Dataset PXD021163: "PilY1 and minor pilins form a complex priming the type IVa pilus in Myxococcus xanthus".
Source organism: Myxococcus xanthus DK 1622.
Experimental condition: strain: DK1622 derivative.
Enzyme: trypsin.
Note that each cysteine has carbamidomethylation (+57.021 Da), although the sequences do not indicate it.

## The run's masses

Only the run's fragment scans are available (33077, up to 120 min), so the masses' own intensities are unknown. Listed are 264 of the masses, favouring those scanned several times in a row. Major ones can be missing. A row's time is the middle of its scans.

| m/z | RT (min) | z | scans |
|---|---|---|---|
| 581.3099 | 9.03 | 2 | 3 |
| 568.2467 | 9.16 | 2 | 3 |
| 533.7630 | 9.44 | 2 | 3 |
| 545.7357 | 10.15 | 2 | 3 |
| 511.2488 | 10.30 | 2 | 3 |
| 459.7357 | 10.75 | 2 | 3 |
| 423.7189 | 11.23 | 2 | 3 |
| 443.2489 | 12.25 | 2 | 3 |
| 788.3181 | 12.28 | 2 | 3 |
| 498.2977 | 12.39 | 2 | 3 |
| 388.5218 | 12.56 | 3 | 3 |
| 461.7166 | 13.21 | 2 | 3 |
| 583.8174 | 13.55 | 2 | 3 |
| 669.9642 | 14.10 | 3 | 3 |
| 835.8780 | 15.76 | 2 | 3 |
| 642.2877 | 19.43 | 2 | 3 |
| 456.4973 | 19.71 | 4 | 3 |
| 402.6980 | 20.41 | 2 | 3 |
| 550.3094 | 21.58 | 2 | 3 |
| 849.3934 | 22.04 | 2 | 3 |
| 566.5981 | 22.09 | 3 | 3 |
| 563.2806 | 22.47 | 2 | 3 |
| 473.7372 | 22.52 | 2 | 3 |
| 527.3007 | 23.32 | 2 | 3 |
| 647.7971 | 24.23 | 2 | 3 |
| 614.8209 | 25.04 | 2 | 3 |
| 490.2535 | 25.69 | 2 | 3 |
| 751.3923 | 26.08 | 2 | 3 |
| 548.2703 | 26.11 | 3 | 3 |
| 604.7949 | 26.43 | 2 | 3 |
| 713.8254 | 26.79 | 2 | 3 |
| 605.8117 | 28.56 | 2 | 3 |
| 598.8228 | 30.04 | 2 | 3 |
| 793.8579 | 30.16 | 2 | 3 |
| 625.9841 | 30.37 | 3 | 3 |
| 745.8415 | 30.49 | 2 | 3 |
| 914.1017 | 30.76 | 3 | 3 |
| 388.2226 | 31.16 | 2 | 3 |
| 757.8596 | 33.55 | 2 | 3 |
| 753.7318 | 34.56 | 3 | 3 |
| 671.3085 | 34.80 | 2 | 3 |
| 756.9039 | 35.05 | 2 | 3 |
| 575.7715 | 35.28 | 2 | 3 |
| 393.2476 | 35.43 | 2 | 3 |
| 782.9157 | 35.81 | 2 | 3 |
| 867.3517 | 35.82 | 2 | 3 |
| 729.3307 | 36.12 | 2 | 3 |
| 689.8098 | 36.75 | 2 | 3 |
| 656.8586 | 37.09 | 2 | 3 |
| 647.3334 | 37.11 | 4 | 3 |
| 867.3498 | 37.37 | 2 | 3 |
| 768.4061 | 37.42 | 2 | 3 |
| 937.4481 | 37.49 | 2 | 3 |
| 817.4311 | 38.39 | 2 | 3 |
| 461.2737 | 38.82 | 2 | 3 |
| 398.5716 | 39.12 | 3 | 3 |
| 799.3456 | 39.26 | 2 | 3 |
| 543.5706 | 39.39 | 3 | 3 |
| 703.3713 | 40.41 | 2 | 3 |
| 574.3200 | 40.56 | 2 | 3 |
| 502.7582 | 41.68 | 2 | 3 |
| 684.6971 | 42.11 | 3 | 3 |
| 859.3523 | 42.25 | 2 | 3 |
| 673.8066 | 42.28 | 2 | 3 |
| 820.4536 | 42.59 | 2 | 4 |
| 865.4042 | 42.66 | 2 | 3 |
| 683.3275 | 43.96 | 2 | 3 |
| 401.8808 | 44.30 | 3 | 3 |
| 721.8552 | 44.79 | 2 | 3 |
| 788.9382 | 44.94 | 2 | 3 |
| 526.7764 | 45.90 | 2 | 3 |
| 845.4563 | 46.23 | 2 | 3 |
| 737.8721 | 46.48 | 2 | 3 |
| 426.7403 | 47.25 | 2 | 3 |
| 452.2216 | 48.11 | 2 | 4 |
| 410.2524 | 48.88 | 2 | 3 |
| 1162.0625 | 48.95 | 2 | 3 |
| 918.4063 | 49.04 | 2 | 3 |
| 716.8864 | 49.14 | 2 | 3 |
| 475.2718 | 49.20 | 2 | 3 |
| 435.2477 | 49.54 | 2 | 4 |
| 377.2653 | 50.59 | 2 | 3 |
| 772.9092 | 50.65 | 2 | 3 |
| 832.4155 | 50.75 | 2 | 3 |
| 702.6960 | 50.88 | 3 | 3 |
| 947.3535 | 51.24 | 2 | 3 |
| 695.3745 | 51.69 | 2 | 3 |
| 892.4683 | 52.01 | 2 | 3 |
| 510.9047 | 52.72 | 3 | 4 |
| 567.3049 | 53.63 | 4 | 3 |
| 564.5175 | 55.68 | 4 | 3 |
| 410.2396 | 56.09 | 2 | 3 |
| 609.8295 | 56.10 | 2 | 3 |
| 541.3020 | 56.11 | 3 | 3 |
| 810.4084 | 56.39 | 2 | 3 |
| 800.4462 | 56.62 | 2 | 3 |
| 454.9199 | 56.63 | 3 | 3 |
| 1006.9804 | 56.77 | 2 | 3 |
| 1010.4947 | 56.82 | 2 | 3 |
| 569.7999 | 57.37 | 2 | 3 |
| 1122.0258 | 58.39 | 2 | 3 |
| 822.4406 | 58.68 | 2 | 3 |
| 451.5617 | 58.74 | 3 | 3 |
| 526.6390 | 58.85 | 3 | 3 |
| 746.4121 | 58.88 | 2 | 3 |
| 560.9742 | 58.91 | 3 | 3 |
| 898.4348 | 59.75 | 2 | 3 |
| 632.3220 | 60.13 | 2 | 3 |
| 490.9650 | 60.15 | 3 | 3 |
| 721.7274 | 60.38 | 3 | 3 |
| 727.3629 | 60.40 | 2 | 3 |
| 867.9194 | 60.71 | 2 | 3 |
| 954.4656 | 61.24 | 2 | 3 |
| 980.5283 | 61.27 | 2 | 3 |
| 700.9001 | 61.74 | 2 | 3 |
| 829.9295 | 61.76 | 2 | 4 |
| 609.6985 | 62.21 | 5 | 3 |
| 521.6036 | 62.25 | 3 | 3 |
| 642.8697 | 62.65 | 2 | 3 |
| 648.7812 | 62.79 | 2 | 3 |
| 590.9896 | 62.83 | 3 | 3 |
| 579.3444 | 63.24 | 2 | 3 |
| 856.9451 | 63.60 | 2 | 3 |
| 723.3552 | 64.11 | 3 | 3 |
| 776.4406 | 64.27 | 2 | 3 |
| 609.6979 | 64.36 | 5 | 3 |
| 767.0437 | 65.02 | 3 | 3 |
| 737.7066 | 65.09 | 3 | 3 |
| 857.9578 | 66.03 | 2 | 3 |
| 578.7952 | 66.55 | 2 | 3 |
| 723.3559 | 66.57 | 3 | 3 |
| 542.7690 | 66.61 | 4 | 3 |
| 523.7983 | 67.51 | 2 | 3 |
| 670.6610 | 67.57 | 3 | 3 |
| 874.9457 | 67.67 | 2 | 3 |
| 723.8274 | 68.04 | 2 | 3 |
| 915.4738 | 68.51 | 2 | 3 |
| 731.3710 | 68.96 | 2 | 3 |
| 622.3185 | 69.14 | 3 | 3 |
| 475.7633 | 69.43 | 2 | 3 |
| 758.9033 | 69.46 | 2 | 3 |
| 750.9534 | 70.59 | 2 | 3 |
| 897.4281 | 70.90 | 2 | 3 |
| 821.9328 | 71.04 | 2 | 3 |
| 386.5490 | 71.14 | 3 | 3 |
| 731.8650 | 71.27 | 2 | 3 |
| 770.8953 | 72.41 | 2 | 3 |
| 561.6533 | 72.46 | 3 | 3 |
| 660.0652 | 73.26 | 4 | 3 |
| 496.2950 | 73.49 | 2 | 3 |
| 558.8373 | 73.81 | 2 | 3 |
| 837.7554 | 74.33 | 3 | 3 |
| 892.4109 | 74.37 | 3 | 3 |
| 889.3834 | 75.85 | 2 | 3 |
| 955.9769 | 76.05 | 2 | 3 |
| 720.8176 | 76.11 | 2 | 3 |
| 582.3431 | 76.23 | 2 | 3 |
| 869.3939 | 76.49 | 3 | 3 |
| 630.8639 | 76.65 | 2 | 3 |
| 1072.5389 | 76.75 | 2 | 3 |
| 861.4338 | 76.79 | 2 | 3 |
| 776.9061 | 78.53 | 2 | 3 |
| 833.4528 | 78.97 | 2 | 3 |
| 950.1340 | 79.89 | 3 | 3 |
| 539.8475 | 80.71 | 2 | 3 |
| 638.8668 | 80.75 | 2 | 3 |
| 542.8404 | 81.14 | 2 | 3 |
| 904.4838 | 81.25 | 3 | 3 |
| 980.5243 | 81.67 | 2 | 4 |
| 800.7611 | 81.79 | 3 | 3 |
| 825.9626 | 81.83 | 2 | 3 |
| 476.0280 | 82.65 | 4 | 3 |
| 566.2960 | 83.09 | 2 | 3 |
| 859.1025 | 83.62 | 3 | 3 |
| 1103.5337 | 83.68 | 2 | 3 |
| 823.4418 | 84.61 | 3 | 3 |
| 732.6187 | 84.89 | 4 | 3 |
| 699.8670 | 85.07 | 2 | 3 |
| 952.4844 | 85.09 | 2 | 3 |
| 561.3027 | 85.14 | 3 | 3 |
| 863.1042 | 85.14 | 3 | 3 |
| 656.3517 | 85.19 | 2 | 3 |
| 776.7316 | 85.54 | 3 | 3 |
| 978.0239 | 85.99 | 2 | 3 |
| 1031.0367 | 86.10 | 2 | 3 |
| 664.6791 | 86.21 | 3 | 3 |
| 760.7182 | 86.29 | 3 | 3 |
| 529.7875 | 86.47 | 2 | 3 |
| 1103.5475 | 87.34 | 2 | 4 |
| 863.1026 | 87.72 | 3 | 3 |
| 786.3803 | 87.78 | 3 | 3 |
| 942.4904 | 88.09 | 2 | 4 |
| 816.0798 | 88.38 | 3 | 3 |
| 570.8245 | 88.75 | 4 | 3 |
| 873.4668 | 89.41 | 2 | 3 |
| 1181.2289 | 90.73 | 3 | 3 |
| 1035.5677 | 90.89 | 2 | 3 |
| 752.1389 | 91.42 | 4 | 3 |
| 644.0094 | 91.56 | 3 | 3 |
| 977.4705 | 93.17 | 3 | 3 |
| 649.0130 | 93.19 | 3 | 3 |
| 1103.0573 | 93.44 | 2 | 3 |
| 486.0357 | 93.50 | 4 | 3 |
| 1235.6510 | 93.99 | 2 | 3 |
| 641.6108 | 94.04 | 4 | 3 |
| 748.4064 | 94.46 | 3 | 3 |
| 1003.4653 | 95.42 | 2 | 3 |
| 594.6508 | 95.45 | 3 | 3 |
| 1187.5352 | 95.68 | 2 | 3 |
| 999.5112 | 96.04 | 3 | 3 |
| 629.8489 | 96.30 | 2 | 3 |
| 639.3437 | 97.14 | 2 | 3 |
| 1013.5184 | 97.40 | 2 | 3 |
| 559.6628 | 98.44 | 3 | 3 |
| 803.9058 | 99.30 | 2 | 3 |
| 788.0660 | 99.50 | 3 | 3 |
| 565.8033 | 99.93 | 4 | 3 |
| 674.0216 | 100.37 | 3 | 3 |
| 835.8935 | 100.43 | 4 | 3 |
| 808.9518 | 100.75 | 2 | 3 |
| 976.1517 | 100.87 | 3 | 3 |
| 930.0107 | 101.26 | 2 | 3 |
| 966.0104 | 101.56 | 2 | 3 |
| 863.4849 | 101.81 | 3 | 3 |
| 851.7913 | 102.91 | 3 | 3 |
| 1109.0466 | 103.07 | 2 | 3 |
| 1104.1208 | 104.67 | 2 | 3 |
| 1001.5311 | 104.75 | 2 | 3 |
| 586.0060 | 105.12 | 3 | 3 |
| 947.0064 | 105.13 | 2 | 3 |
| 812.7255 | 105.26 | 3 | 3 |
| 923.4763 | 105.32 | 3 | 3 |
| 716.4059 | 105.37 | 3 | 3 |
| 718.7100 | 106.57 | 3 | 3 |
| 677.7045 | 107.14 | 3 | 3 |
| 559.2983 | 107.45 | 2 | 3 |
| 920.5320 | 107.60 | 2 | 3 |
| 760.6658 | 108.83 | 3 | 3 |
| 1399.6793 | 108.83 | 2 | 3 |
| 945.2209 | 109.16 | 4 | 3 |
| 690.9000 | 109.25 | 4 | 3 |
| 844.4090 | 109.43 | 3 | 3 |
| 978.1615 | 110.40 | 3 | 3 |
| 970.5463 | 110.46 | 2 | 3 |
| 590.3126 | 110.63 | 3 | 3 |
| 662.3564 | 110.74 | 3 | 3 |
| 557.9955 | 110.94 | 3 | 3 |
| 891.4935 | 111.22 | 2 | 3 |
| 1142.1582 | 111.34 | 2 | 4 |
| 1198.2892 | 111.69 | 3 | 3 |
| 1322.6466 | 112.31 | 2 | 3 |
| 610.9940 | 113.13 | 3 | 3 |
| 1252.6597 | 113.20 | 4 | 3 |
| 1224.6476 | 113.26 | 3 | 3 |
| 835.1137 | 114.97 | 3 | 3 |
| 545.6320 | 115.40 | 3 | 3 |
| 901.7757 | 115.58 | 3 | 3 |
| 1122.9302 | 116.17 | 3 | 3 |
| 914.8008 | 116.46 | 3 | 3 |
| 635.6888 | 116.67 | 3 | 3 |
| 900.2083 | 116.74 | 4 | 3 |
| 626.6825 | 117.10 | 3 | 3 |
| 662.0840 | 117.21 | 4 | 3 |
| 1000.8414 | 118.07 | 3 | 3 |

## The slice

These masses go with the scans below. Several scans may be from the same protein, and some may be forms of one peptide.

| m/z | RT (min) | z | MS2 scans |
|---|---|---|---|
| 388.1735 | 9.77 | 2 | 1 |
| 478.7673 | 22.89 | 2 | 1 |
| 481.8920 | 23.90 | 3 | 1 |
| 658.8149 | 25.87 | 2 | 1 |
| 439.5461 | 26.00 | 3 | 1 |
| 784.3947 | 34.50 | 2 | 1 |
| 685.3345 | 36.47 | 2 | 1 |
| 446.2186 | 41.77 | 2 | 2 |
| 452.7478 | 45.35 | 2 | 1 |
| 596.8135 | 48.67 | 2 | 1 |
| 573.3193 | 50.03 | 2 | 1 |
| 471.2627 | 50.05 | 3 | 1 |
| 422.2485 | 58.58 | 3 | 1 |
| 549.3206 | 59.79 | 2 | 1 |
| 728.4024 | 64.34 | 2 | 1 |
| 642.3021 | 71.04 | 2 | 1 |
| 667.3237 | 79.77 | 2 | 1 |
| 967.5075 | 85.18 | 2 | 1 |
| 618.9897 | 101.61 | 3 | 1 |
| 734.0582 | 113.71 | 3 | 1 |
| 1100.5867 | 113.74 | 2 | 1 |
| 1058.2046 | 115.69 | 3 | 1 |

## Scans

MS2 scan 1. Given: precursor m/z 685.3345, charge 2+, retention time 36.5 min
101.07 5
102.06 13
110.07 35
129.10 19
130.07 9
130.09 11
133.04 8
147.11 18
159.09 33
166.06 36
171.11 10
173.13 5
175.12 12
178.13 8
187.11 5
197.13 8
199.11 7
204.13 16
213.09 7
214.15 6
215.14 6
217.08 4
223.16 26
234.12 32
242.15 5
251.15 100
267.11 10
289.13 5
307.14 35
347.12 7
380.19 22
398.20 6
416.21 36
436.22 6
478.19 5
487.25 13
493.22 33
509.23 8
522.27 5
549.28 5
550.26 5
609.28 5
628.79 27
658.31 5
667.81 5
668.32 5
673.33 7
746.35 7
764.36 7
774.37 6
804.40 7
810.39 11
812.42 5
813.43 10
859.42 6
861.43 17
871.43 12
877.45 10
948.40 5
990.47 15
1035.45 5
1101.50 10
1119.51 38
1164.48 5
Likeliest peptide: LHEEGPTIWCK - confident, 99%
What each peak is: imm(E) (102.06); imm(H) (110.07); y1-H2O (129.10); y1-NH3 (130.09); imm(C(cam)) (133.04); y1 (147.11); imm(W) (159.09); int(PT-CO) (171.11); int(TI-H2O) (197.13); int(PT) (199.11); int(TI) (215.14); a2 (223.16); b2 (251.15); int(HE) (267.11); y2-H2O (289.13); y2 (307.14); int(WC) (347.12); b3 (380.19); y3 (493.22); b4 (509.23); y10²⁺ (628.79); b7-H2O (746.35); b7 (764.36); y6 (804.40); y7 (861.43); b8 (877.45); y8 (990.47); y9-H2O (1101.50); y9 (1119.51)
Likely also present: QLTSHPDADSEPTWAPDGK [z=3] - y2 (204.13); b2 (242.15); y4 (416.21); y5 (487.25); y6 (673.33); y8 (871.43)

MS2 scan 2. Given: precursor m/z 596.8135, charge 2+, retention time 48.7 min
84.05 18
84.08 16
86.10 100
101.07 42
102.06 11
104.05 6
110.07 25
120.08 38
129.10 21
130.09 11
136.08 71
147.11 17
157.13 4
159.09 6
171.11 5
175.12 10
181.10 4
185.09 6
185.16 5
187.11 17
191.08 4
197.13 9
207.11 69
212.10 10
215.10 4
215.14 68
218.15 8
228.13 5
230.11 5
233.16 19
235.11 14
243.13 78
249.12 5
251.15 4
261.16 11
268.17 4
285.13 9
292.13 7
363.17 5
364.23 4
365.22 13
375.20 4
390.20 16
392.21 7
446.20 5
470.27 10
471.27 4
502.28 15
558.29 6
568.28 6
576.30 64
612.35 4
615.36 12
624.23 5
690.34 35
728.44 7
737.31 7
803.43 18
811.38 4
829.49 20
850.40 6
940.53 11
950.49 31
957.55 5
Likeliest peptide: LEFLNPSGSTK - confident, 99%
What each peak is: imm(E-H2O) (84.05); imm(K-NH3) (84.08); imm(L/I) (86.10); imm(E) (102.06); imm(F) (120.08); y1-H2O (129.10); y1-NH3 (130.09); y1 (147.11); int(PS) (185.09); int(NP) (212.10); a2 (215.14); int(LN) (228.13); int(FL-CO) (233.16); b2 (243.13); int(FL) (261.16); int(FLN) (375.20); b3 (390.20); y4 (392.21); y6-H2O (558.29); y6 (576.30); y7 (690.34); y8 (803.43); y9 (950.49)

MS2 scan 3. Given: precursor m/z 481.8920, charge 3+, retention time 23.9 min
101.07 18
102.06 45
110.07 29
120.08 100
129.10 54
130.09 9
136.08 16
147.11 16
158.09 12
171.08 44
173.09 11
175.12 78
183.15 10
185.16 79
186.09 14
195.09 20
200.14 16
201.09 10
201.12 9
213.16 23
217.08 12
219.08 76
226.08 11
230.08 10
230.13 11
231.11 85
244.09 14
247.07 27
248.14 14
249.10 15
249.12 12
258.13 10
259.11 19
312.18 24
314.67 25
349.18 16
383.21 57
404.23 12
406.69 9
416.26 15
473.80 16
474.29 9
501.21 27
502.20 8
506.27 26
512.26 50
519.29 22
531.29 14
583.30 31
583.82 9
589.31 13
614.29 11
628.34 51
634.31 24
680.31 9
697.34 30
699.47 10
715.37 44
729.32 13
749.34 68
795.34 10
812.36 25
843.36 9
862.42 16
Likeliest peptide: QFENLDNAEAHR - confident, 99%
What each peak is: a1 (101.07); imm(E) (102.06); imm(H) (110.07); imm(F) (120.08); y1-NH3 (158.09); y1 (175.12); a2 (248.14); b2-H2O (258.13); b2-NH3 (259.11); y2 (312.18); y3 (383.21); y7²⁺ (406.69); b4-H2O (501.21); y4 (512.26); y5 (583.30); b5-H2O (614.29); y6-NH3 (680.31); y6 (697.34); b6-H2O (729.32); y7-NH3 (795.34); y7 (812.36); b7-H2O (843.36)

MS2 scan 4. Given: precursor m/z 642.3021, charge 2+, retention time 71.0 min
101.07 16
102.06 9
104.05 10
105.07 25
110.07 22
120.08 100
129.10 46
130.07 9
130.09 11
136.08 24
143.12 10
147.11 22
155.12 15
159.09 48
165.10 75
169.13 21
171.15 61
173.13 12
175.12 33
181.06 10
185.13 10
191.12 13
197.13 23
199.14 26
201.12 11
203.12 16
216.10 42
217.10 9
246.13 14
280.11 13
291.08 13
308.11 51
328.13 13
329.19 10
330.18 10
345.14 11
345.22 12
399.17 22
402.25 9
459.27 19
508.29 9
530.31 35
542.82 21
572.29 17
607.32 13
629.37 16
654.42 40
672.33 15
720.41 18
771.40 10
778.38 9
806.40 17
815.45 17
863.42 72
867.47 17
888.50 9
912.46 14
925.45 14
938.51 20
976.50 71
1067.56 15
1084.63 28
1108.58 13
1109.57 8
Likeliest peptide: FCLGYAGWGPR - confident, 99%
What each peak is: imm(F) (120.08); imm(Y) (136.08); imm(W) (159.09); y1 (175.12); a2 (280.11); b2 (308.11); y3 (329.19); y5 (572.29); y8 (863.42); y9 (976.50)
Likely also present: SQEAFIFDAVR [z=2] - b2 (216.10); b3 (345.14); y3 (345.22); y5 (607.32); y6 (720.41); y7 (867.47); y8 (938.51); y9 (1067.56)

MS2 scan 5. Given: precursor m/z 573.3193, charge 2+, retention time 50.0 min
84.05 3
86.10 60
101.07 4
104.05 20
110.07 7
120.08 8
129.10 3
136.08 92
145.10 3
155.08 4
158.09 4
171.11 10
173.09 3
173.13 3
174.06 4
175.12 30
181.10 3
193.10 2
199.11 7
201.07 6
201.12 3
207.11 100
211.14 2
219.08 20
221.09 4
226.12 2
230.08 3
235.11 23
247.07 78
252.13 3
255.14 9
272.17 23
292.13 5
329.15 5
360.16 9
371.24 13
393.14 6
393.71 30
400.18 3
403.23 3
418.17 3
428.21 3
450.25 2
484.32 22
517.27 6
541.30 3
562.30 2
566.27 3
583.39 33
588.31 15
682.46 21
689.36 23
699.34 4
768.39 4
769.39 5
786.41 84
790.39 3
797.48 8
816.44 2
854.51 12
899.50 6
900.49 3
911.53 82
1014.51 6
Likeliest peptide: AYGGDVVLVPR - confident, 99%
What each peak is: imm(L/I) (86.10); imm(Y) (136.08); y1-NH3 (158.09); y1 (175.12); int(YG-CO) (193.10); a2 (207.11); int(YG) (221.09); int(GGD) (230.08); b2 (235.11); y2-NH3 (255.14); y2 (272.17); b3 (292.13); int(GGDV) (329.15); y3 (371.24); int(YGGD) (393.14); y4 (484.32); y5 (583.39); y6 (682.46); y7 (797.48); y8 (854.51); y9 (911.53)

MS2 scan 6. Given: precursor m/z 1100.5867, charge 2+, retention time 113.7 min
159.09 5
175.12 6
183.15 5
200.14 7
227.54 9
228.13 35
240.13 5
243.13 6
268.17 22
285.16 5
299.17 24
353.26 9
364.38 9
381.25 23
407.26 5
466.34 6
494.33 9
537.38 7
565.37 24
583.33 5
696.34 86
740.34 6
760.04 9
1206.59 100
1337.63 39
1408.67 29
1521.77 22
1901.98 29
Likeliest peptide: NLAPGLLLAMPQLGDPNFYR - probable, 90%
What each peak is: y1 (175.12); a2 (200.14); b2 (228.13); int(PGL) (268.17); b3 (299.17); int(PGLL) (381.25); int(PGLLL) (494.33); int(PGLLLA) (565.37); y5 (696.34); y10 (1206.59); y11 (1337.63); y12 (1408.67); y13 (1521.77); y17 (1901.98)

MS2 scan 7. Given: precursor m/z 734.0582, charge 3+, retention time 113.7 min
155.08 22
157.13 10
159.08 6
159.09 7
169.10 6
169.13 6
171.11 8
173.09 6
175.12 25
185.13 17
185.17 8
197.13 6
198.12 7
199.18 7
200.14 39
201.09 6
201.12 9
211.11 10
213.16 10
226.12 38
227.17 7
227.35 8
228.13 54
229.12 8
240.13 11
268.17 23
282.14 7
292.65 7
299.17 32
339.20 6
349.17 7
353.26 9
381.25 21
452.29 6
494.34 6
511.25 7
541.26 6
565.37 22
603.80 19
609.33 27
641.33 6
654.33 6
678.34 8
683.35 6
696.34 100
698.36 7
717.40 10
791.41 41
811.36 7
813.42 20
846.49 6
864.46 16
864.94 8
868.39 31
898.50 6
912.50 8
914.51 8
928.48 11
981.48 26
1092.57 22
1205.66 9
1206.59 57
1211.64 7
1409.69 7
Same neutral mass as scan 6, in a different charge state and at about the same time. The peaks in common include that scan's b2, b3, y1, y5 and y10.
Likeliest peptide: NLAPGLLLAMPQLGDPNFYR - probable, 90%
What each peak is: int(PG) (155.08); int(LA-CO) (157.13); int(AP) (169.10); int(GL) (171.11); y1 (175.12); int(LA) (185.13); int(PQ-CO) (198.12); int(LL-CO) (199.18); a2 (200.14); b2-NH3 (211.11); int(PQ) (226.12); int(LL) (227.17); b2 (228.13); int(PGL) (268.17); b3-NH3 (282.14); b3 (299.17); int(PQL) (339.20); int(PGLL) (381.25); int(PGLLL) (494.34); int(PQLGD) (511.25); int(PGLLLA) (565.37); y10²⁺ (603.80); y5 (696.34); y7 (868.39); y8 (981.48); y10 (1206.59)

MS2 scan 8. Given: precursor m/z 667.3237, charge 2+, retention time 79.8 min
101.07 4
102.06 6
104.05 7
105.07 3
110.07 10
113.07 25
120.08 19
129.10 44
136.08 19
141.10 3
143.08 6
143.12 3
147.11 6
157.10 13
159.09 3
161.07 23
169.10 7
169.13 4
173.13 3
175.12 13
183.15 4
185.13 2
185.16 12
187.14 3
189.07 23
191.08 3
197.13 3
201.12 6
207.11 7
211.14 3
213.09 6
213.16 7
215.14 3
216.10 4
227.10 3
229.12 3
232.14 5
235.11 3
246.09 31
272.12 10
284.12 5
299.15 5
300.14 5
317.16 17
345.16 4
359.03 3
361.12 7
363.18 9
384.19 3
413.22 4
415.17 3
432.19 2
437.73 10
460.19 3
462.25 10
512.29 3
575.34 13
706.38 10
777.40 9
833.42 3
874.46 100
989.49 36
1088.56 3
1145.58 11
Likeliest peptide: GMGVDPAMLVMGR - confident, 99%
What each peak is: imm(M) (104.05); int(GV-CO) (129.10); int(PA-CO) (141.10); int(GV) (157.10); a2 (161.07); int(PA) (169.10); y1 (175.12); int(LV-CO) (185.16); b2 (189.07); int(DP) (213.09); int(LV) (213.16); y2 (232.14); b3 (246.09); int(GVD) (272.12); int(DPA) (284.12); int(PAM) (300.14); a4 (317.16); b4 (345.16); y3 (363.18); int(PAML) (413.22); int(DPAM) (415.17); a5 (432.19); y8²⁺ (437.73); b5 (460.19); y4 (462.25); int(PAMLV) (512.29); y5 (575.34); y6 (706.38); y7 (777.40); y8 (874.46); y9 (989.49); y10 (1088.56); y11 (1145.58)

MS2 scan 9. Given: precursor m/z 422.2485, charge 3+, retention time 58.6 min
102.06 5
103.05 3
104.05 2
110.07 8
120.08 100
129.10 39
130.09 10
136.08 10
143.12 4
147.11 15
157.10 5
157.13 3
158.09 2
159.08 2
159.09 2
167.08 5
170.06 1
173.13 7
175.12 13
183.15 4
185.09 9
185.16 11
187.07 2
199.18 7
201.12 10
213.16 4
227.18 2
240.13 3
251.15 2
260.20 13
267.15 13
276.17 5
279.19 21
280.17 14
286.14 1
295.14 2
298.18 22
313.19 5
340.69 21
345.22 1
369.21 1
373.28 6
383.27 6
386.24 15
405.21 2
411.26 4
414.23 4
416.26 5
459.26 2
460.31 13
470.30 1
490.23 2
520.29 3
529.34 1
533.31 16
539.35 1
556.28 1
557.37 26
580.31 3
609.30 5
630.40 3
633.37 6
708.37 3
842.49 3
Likeliest peptide: FFKEGVPSLLK - confident, 99%
What each peak is: imm(E) (102.06); imm(F) (120.08); y1-H2O (129.10); y1-NH3 (130.09); y1 (147.11); int(GV) (157.10); int(EG-CO) (159.08); int(PS-H2O) (167.08); int(SL-CO) (173.13); int(PS) (185.09); int(EG) (187.07); int(LL-CO) (199.18); int(SL) (201.12); int(LL) (227.18); y2 (260.20); a2 (267.15); int(FK) (276.17); y5²⁺ (279.19); int(PSL-H2O) (280.17); int(EGV) (286.14); b2 (295.14); int(PSL) (298.18); y3 (373.28); int(FKE) (405.21); int(PSLL) (411.26); int(KEGV) (414.23); y4 (460.31); y5-H2O (539.35); y5 (557.37); b5 (609.30); b6 (708.37); y8 (842.49)

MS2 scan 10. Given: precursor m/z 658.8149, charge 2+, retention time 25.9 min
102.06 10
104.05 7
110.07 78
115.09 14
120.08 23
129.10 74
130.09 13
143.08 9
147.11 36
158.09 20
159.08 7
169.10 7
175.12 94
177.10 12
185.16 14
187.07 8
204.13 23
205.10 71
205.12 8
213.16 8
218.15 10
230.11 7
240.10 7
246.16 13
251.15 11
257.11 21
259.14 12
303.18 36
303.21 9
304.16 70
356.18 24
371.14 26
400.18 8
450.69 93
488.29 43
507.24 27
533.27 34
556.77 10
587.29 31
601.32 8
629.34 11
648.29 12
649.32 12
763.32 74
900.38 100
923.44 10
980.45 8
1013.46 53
Likeliest peptide: GFVLHDDTEQR - confident, 99%
What each peak is: imm(E) (102.06); imm(H) (110.07); imm(F) (120.08); y1-NH3 (158.09); y1 (175.12); a2 (177.10); int(VL-CO) (185.16); b2 (205.10); int(VL) (213.16); int(LH) (251.15); y2 (303.18); b3 (304.16); y7²⁺ (450.69); y8²⁺ (507.24); y4 (533.27); y9²⁺ (556.77); y5 (648.29); y6 (763.32); y7 (900.38); y8 (1013.46)

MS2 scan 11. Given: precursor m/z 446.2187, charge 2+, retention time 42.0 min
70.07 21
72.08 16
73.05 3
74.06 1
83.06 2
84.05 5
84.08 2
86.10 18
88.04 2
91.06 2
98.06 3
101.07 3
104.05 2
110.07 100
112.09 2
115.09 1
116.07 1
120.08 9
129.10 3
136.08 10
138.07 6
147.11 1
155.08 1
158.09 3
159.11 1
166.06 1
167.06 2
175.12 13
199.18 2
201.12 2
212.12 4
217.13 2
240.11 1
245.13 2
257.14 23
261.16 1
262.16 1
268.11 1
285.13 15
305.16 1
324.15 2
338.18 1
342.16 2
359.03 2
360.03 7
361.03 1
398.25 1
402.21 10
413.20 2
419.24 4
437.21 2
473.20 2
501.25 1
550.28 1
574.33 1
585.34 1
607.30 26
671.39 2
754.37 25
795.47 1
Likeliest peptide: HFGMPFR - confident, 99%
What each peak is: imm(P) (70.07); imm(M) (104.05); imm(H) (110.07); imm(R-NH3) (112.09); imm(F) (120.08); y1-NH3 (158.09); y1 (175.12); int(PF-CO) (217.13); int(PF) (245.13); a2 (257.14); b2 (285.13); y2-NH3 (305.16); b3-H2O (324.15); b3 (342.16); y3-NH3 (402.21); y3 (419.24); parent-H2O²⁺ (437.21); b4 (473.20); y4 (550.28); y5 (607.30); y6 (754.37)

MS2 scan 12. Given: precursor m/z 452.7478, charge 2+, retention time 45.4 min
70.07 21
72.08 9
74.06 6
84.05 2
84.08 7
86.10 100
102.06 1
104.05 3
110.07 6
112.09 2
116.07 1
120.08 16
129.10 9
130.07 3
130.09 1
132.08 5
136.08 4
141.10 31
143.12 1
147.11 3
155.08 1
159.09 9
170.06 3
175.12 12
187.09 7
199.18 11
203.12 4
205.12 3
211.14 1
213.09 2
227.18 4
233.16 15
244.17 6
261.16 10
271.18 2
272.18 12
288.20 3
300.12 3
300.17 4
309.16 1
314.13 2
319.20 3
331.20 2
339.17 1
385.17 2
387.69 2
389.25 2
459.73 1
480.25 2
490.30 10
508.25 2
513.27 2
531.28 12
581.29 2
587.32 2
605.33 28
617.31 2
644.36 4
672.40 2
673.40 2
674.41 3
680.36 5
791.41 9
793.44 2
Likeliest peptide: LWDTTLR - confident, 99%
What each peak is: imm(T) (74.06); imm(L/I) (86.10); imm(R-NH3) (112.09); imm(W) (159.09); y1 (175.12); y2-NH3 (271.18); a2 (272.18); y2 (288.20); b2 (300.17); y6-NH3²⁺ (387.69); y3 (389.25); y4 (490.30); y5-H2O (587.32); y5 (605.33); y6 (791.41)

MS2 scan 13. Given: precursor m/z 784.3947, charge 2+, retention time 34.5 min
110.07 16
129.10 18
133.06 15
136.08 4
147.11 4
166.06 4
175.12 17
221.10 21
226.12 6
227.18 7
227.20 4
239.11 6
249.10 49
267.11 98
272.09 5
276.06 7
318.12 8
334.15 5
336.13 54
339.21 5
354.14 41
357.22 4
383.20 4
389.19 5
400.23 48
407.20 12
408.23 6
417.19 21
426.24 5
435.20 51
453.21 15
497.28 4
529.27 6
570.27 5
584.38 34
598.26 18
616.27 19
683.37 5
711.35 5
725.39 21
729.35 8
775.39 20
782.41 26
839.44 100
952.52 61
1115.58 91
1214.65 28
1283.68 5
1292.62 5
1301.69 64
Likeliest peptide: EHSVYLGGPVEPQR - confident, 99%
What each peak is: imm(H) (110.07); imm(Y) (136.08); y1 (175.12); int(PQ) (226.12); a2 (239.11); b2-H2O (249.10); b2 (267.11); b3-H2O (336.13); b3 (354.14); y3-NH3 (383.20); y3 (400.23); b4-H2O (435.20); b4 (453.21); y4 (529.27); b5-H2O (598.26); b5 (616.27); b6-H2O (711.35); y6 (725.39); b6 (729.35); parent-H2O²⁺ (775.39); y7 (782.41); y8 (839.44); y9 (952.52); y10 (1115.58); y11 (1214.65); y12-H2O (1283.68); y12 (1301.69)

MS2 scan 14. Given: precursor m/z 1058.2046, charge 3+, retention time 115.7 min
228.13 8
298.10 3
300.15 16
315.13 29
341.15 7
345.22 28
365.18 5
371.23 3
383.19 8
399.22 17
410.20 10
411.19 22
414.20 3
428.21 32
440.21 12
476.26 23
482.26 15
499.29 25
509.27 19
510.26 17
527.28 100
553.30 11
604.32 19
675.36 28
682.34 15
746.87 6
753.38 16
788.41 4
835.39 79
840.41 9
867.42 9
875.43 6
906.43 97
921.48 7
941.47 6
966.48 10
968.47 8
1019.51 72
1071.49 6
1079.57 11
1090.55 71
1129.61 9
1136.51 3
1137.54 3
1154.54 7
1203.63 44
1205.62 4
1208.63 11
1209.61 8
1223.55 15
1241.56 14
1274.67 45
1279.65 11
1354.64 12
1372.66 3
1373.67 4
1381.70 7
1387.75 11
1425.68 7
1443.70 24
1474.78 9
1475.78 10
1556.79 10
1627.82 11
Likeliest peptide: QGELVPGGEVIEASSGSTSIALALACAQMGLR - confident, 99%
What each peak is: b3-NH3 (298.10); int(GEL) (300.15); b3 (315.13); int(PGGE) (341.15); y3 (345.22); int(GELV) (399.22); b4-H2O (410.20); b4-NH3 (411.19); b4 (428.21); int(PGGEV) (440.21); y4 (476.26); a5 (499.29); b5-H2O (509.27); y9²⁺ (510.26); b5 (527.28); int(PGGEVI) (553.30); y5 (604.32); y6 (675.36); y15²⁺ (788.41); y7 (835.39); b9 (867.42); y8 (906.43); b10 (966.48); y9 (1019.51); b11 (1079.57); y10 (1090.55); y11 (1203.63); y24-NH3²⁺ (1209.61); y12 (1274.67); b13 (1279.65); y13 (1387.75); y14 (1474.78); y14+i (1475.78)

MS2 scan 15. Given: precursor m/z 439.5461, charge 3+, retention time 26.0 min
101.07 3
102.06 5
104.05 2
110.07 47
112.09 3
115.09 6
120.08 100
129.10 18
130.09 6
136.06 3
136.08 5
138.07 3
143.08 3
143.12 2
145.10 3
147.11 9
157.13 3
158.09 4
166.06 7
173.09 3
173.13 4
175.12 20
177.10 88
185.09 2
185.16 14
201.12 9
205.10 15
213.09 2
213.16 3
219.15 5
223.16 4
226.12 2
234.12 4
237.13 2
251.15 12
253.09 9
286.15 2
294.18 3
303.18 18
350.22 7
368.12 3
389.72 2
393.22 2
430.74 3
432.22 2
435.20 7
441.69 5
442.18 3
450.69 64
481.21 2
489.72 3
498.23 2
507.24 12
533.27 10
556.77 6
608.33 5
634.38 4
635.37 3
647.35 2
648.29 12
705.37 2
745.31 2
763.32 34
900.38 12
Same neutral mass as scan 10, at another charge and at about the same time. The peaks in common include scan 10's y2, y4, y5, y6, y7, y7²⁺, y8²⁺ and y9²⁺.
Likeliest peptide: GFVLHDDTEQR - confident, 99%
What each peak is: imm(Q) (101.07); imm(E) (102.06); imm(H) (110.07); imm(R-NH3) (112.09); imm(F) (120.08); y1-NH3 (158.09); y1 (175.12); a2 (177.10); int(VL-CO) (185.16); b2 (205.10); int(VL) (213.16); int(LH-CO) (223.16); int(LH) (251.15); int(HD) (253.09); y2 (303.18); int(VLH) (350.22); int(HDD) (368.12); y3 (432.22); y7-H2O²⁺ (441.69); y7-NH3²⁺ (442.18); y7²⁺ (450.69); int(LHDD) (481.21); y8-H2O²⁺ (498.23); y8²⁺ (507.24); y4 (533.27); y9²⁺ (556.77); y5 (648.29); y6-H2O (745.31); y6 (763.32); y7 (900.38)

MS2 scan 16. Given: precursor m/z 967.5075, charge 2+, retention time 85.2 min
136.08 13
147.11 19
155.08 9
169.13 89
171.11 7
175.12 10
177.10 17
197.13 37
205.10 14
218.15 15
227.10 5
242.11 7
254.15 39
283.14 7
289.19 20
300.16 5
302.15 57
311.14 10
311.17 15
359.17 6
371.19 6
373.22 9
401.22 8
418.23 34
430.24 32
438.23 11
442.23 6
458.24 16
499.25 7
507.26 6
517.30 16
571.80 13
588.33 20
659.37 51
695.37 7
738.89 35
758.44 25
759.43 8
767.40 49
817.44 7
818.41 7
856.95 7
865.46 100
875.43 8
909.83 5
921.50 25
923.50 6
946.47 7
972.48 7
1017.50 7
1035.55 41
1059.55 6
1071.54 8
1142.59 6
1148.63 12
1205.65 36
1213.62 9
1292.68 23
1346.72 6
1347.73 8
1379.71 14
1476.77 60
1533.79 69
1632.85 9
Likeliest peptide: GFPVGPSSGLNYVAAVEAAK - confident, 99%
What each peak is: imm(Y) (136.08); y1 (147.11); int(GP) (155.08); int(PV-CO) (169.13); int(GL) (171.11); a2 (177.10); int(PV) (197.13); b2 (205.10); y2 (218.15); int(GPS) (242.11); int(PVG) (254.15); y3 (289.19); int(AVE) (300.16); b3 (302.15); int(AAVE) (371.19); a4 (373.22); b4 (401.22); y4 (418.23); a5 (430.24); int(PVGPS) (438.23); int(PSSGL) (442.23); b5 (458.24); y5 (517.30); y6 (588.33); y7 (659.37); y15²⁺ (738.89); y8 (758.44); y16²⁺ (767.40); y18-NH3²⁺ (856.95); y18²⁺ (865.46); y9 (921.50); y10 (1035.55); y11 (1148.63); y12 (1205.65); y13 (1292.68); y14 (1379.71); y15 (1476.77); y16 (1533.79); y17 (1632.85)

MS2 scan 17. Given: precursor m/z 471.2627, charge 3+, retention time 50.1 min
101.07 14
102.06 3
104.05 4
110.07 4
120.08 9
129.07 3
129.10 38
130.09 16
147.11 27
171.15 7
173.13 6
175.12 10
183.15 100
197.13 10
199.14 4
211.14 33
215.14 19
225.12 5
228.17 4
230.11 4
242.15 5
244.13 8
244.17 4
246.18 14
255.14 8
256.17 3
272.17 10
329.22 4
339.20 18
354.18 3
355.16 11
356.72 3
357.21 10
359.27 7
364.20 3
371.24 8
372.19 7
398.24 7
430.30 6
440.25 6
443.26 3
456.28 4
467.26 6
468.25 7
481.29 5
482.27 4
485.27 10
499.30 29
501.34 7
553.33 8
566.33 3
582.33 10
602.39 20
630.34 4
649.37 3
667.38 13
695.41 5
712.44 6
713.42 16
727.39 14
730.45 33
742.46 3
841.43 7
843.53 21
Likeliest peptide: ELSLKNPMQVPR - confident, 99%
What each peak is: imm(Q) (101.07); a1 (102.06); imm(M) (104.05); y1 (175.12); a2 (215.14); b2-H2O (225.12); y2-NH3 (255.14); y2 (272.17); int(SLK) (329.22); y6²⁺ (364.20); y3 (371.24); int(SLKN) (443.26); y4-H2O (481.29); y4-NH3 (482.27); y8²⁺ (485.27); y4 (499.30); b5-H2O (553.33); y5 (630.34); b6-H2O (667.38); y6 (727.39); y7 (841.43)

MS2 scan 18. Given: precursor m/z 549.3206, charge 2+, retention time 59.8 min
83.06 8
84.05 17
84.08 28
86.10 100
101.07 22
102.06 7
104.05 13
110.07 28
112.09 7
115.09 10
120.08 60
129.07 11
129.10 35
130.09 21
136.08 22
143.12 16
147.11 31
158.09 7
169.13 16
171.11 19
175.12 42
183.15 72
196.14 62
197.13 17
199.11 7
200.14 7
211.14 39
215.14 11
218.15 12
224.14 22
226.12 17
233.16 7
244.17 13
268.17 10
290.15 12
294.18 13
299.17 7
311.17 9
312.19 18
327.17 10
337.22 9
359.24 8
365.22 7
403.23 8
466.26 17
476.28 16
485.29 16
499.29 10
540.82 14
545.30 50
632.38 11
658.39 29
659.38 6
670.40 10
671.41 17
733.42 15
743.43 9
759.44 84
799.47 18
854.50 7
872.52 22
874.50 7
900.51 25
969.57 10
Likeliest peptide: GAPLTLGELAR - confident, 99%
What each peak is: imm(E-H2O) (84.05); imm(L/I) (86.10); a2 (101.07); imm(E) (102.06); imm(R-NH3) (112.09); b2 (129.07); y1-NH3 (158.09); y1 (175.12); b3 (226.12); int(PLT-H2O) (294.18); int(PLT) (312.19); y3 (359.24); y9-H2O²⁺ (476.28); y9²⁺ (485.29); y5 (545.30); y6 (658.39); y7 (759.44); y8-H2O (854.50); y8 (872.52); y9 (969.57)

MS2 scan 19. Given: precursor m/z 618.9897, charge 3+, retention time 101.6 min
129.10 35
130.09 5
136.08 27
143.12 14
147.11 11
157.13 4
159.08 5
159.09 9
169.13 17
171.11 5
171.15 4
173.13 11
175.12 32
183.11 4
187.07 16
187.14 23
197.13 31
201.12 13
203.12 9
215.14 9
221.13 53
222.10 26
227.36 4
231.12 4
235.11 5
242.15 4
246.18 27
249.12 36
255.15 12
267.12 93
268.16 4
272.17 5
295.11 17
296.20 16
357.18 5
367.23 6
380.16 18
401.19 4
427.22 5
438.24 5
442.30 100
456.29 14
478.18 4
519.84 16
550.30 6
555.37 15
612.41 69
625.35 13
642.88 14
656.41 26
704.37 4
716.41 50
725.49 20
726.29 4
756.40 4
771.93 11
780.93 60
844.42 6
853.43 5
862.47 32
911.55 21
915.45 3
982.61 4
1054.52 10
Likeliest peptide: MYEFMDRLITVALPR - confident, 99%
What each peak is: imm(Y) (136.08); y1 (175.12); y2-NH3 (255.15); a2 (267.12); y2 (272.17); b2 (295.11); y4 (456.29); y9²⁺ (519.84); y5 (555.37); y11²⁺ (642.88); y6 (656.41); y12²⁺ (716.41); y13-H2O²⁺ (771.93); y13²⁺ (780.93); y14²⁺ (862.47)
Likely also present: TFMVSCFAGEIGIPVVK [z=3] - y1 (147.11); y2 (246.18); b2 (249.12); b3 (380.16); y4 (442.30); y6 (612.41); y7 (725.49); b6 (726.29)

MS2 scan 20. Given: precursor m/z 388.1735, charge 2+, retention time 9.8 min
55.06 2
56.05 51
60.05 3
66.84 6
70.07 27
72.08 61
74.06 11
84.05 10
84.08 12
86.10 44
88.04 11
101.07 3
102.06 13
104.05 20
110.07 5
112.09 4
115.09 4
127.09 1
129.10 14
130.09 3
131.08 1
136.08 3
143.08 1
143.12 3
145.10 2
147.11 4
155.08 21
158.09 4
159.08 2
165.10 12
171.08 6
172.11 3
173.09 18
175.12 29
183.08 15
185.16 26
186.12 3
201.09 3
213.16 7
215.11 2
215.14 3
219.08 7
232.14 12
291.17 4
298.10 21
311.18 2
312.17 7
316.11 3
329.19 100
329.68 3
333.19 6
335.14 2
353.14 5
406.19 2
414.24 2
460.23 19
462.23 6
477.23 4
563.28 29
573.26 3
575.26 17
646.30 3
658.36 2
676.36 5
Likeliest peptide: EADMPGR - confident, 99%
What each peak is: imm(P) (70.07); imm(E-H2O) (84.05); imm(D) (88.04); a1 (102.06); imm(M) (104.05); imm(R-NH3) (112.09); int(PG-CO) (127.09); int(PG) (155.08); y1-NH3 (158.09); a2 (173.09); y1 (175.12); b2-H2O (183.08); b2 (201.09); y2-NH3 (215.11); y2 (232.14); b3-H2O (298.10); y3-H2O (311.18); y3-NH3 (312.17); b3 (316.11); y3 (329.19); y4 (460.23); y5 (575.26); y6 (646.30)
Likely also present: GKVEVTAADGSK [z=3] - y1 (147.11); b2 (186.12); y3 (291.17); y4 (406.19); b4 (414.24); y5 (477.23)

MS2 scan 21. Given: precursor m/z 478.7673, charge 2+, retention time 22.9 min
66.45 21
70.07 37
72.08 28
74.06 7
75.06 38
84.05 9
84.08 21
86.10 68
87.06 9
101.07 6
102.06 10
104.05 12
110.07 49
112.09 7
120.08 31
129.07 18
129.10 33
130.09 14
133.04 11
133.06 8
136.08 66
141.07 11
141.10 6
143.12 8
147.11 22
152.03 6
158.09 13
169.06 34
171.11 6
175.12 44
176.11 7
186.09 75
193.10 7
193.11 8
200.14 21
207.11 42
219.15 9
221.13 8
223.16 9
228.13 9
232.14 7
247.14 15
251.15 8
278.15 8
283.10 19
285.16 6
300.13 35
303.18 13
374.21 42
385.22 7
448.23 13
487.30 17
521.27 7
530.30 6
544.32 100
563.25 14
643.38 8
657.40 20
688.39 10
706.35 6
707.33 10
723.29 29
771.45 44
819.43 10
Likeliest peptide: GQNLGIAAGR - confident, 99%
What each peak is: imm(Q-NH3) (84.05); imm(L/I) (86.10); imm(N) (87.06); imm(Q) (101.07); imm(R-NH3) (112.09); int(AG) (129.07); int(LG-CO) (143.12); a2 (158.09); b2-NH3 (169.06); int(LG) (171.11); y1 (175.12); b2 (186.09); int(NL-CO) (200.14); int(NL) (228.13); y2 (232.14); b3-NH3 (283.10); int(NLG) (285.16); b3 (300.13); y3 (303.18); y4 (374.21); y5 (487.30); y6 (544.32); y7 (657.40); y8 (771.45)

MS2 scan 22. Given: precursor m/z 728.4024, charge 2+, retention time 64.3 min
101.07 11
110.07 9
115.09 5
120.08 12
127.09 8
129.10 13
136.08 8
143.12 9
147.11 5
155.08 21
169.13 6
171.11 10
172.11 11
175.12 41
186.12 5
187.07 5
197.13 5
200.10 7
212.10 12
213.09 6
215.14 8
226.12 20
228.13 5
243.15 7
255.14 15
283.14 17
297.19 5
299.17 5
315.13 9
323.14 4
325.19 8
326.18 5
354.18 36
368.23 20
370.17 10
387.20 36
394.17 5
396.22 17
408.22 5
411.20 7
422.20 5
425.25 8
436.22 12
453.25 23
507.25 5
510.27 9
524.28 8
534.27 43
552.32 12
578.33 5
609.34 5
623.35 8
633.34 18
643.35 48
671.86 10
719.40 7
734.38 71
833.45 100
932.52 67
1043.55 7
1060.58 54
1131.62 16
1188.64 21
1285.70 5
Likeliest peptide: LGPGAQVVTVFPDR - confident, 99%
What each peak is: imm(Q) (101.07); imm(F) (120.08); int(GP-CO) (127.09); a2 (143.12); int(GP) (155.08); b2 (171.11); int(AQ-CO) (172.11); y1 (175.12); int(AQ) (200.10); int(GPG) (212.10); int(PD) (213.09); int(PGA) (226.12); int(QV) (228.13); int(GPGA) (283.14); a4 (297.19); int(AQV) (299.17); b4 (325.19); int(PGAQ) (354.18); a5 (368.23); y3-NH3 (370.17); y3 (387.20); b5 (396.22); y7-H2O²⁺ (408.22); int(PGAQV) (453.25); b6-NH3 (507.25); b6 (524.28); y4 (534.27); int(PGAQVV) (552.32); b7 (623.35); y5 (633.34); y12²⁺ (643.35); y13²⁺ (671.86); parent-H2O²⁺ (719.40); y6 (734.38); y7 (833.45); y8 (932.52); y9-NH3 (1043.55); y9 (1060.58); y10 (1131.62); y11 (1188.64); y12 (1285.70)

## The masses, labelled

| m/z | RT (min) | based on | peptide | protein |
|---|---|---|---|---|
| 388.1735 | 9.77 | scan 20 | EADMPGR | Cysteine synthase (Q1DDM0) |
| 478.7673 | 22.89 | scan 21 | GQNLGIAAGR | MXAN_2022 |
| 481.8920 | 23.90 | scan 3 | QFENLDNAEAHR | Cysteine synthase (Q1DDM0) |
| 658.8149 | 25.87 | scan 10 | GFVLHDDTEQR | MXAN_2022 |
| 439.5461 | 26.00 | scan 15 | GFVLHDDTEQR | MXAN_2022 |
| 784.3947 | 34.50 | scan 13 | EHSVYLGGPVEPQR | MXAN_2022 |
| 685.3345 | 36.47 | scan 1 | LHEEGPTIWCK | Cysteine synthase (Q1DDM0) |
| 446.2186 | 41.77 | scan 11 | HFGMPFR | rplE |
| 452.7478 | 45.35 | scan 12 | LWDTTLR | MXAN_2022 |
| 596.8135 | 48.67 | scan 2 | LEFLNPSGSTK | Cysteine synthase (Q1DDM0) |
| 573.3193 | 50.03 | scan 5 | AYGGDVVLVPR | Cysteine synthase (Q1DDM0) |
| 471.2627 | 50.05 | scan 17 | ELSLKNPMQVPR | rplE |
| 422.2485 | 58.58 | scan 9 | FFKEGVPSLLK | rplE |
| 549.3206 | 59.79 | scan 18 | GAPLTLGELAR | MXAN_2022 |
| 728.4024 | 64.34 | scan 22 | LGPGAQVVTVFPDR | Cysteine synthase (Q1DDM0) |
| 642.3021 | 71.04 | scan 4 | FCLGYAGWGPR | MXAN_2022 |
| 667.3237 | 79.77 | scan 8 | GMGVDPAMLVMGR | MXAN_2022 |
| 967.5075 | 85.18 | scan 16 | GFPVGPSSGLNYVAAVEAAK | Cysteine synthase (Q1DDM0) |
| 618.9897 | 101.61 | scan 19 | MYEFMDRLITVALPR | rplE |
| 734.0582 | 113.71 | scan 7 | NLAPGLLLAMPQLGDPNFYR | MXAN_2022 |
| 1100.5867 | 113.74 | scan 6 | NLAPGLLLAMPQLGDPNFYR | MXAN_2022 |
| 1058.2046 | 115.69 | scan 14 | QGELVPGGEVIEASSGSTSIALALACAQMGLR | Cysteine synthase (Q1DDM0) |

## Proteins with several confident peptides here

- Scans 1, 2, 3, 5, 14, 16, 20 and 22: 8 peptides of Cysteine synthase (MXAN_0992, Q1DDM0). These scans cover residues 28-49, 63-94, 113-123, 148-159, 239-245, 266-285 and 287-300 of its 321 residues.
- Scans 4, 6, 7, 8, 10, 12, 13, 15, 18 and 21: 8 peptides of UPF0301 protein MXAN_2022 (MXAN_2022, Q1DAS2). These scans cover residues 3-22, 43-63, 65-89, 120-130 and 159-178 of its 181 residues.
- Scans 9, 11, 17 and 19: 4 peptides of Large ribosomal subunit protein uL5 (rplE, Q1D763). These scans cover residues 3-25, 91-105 and 167-173 of its 174 residues.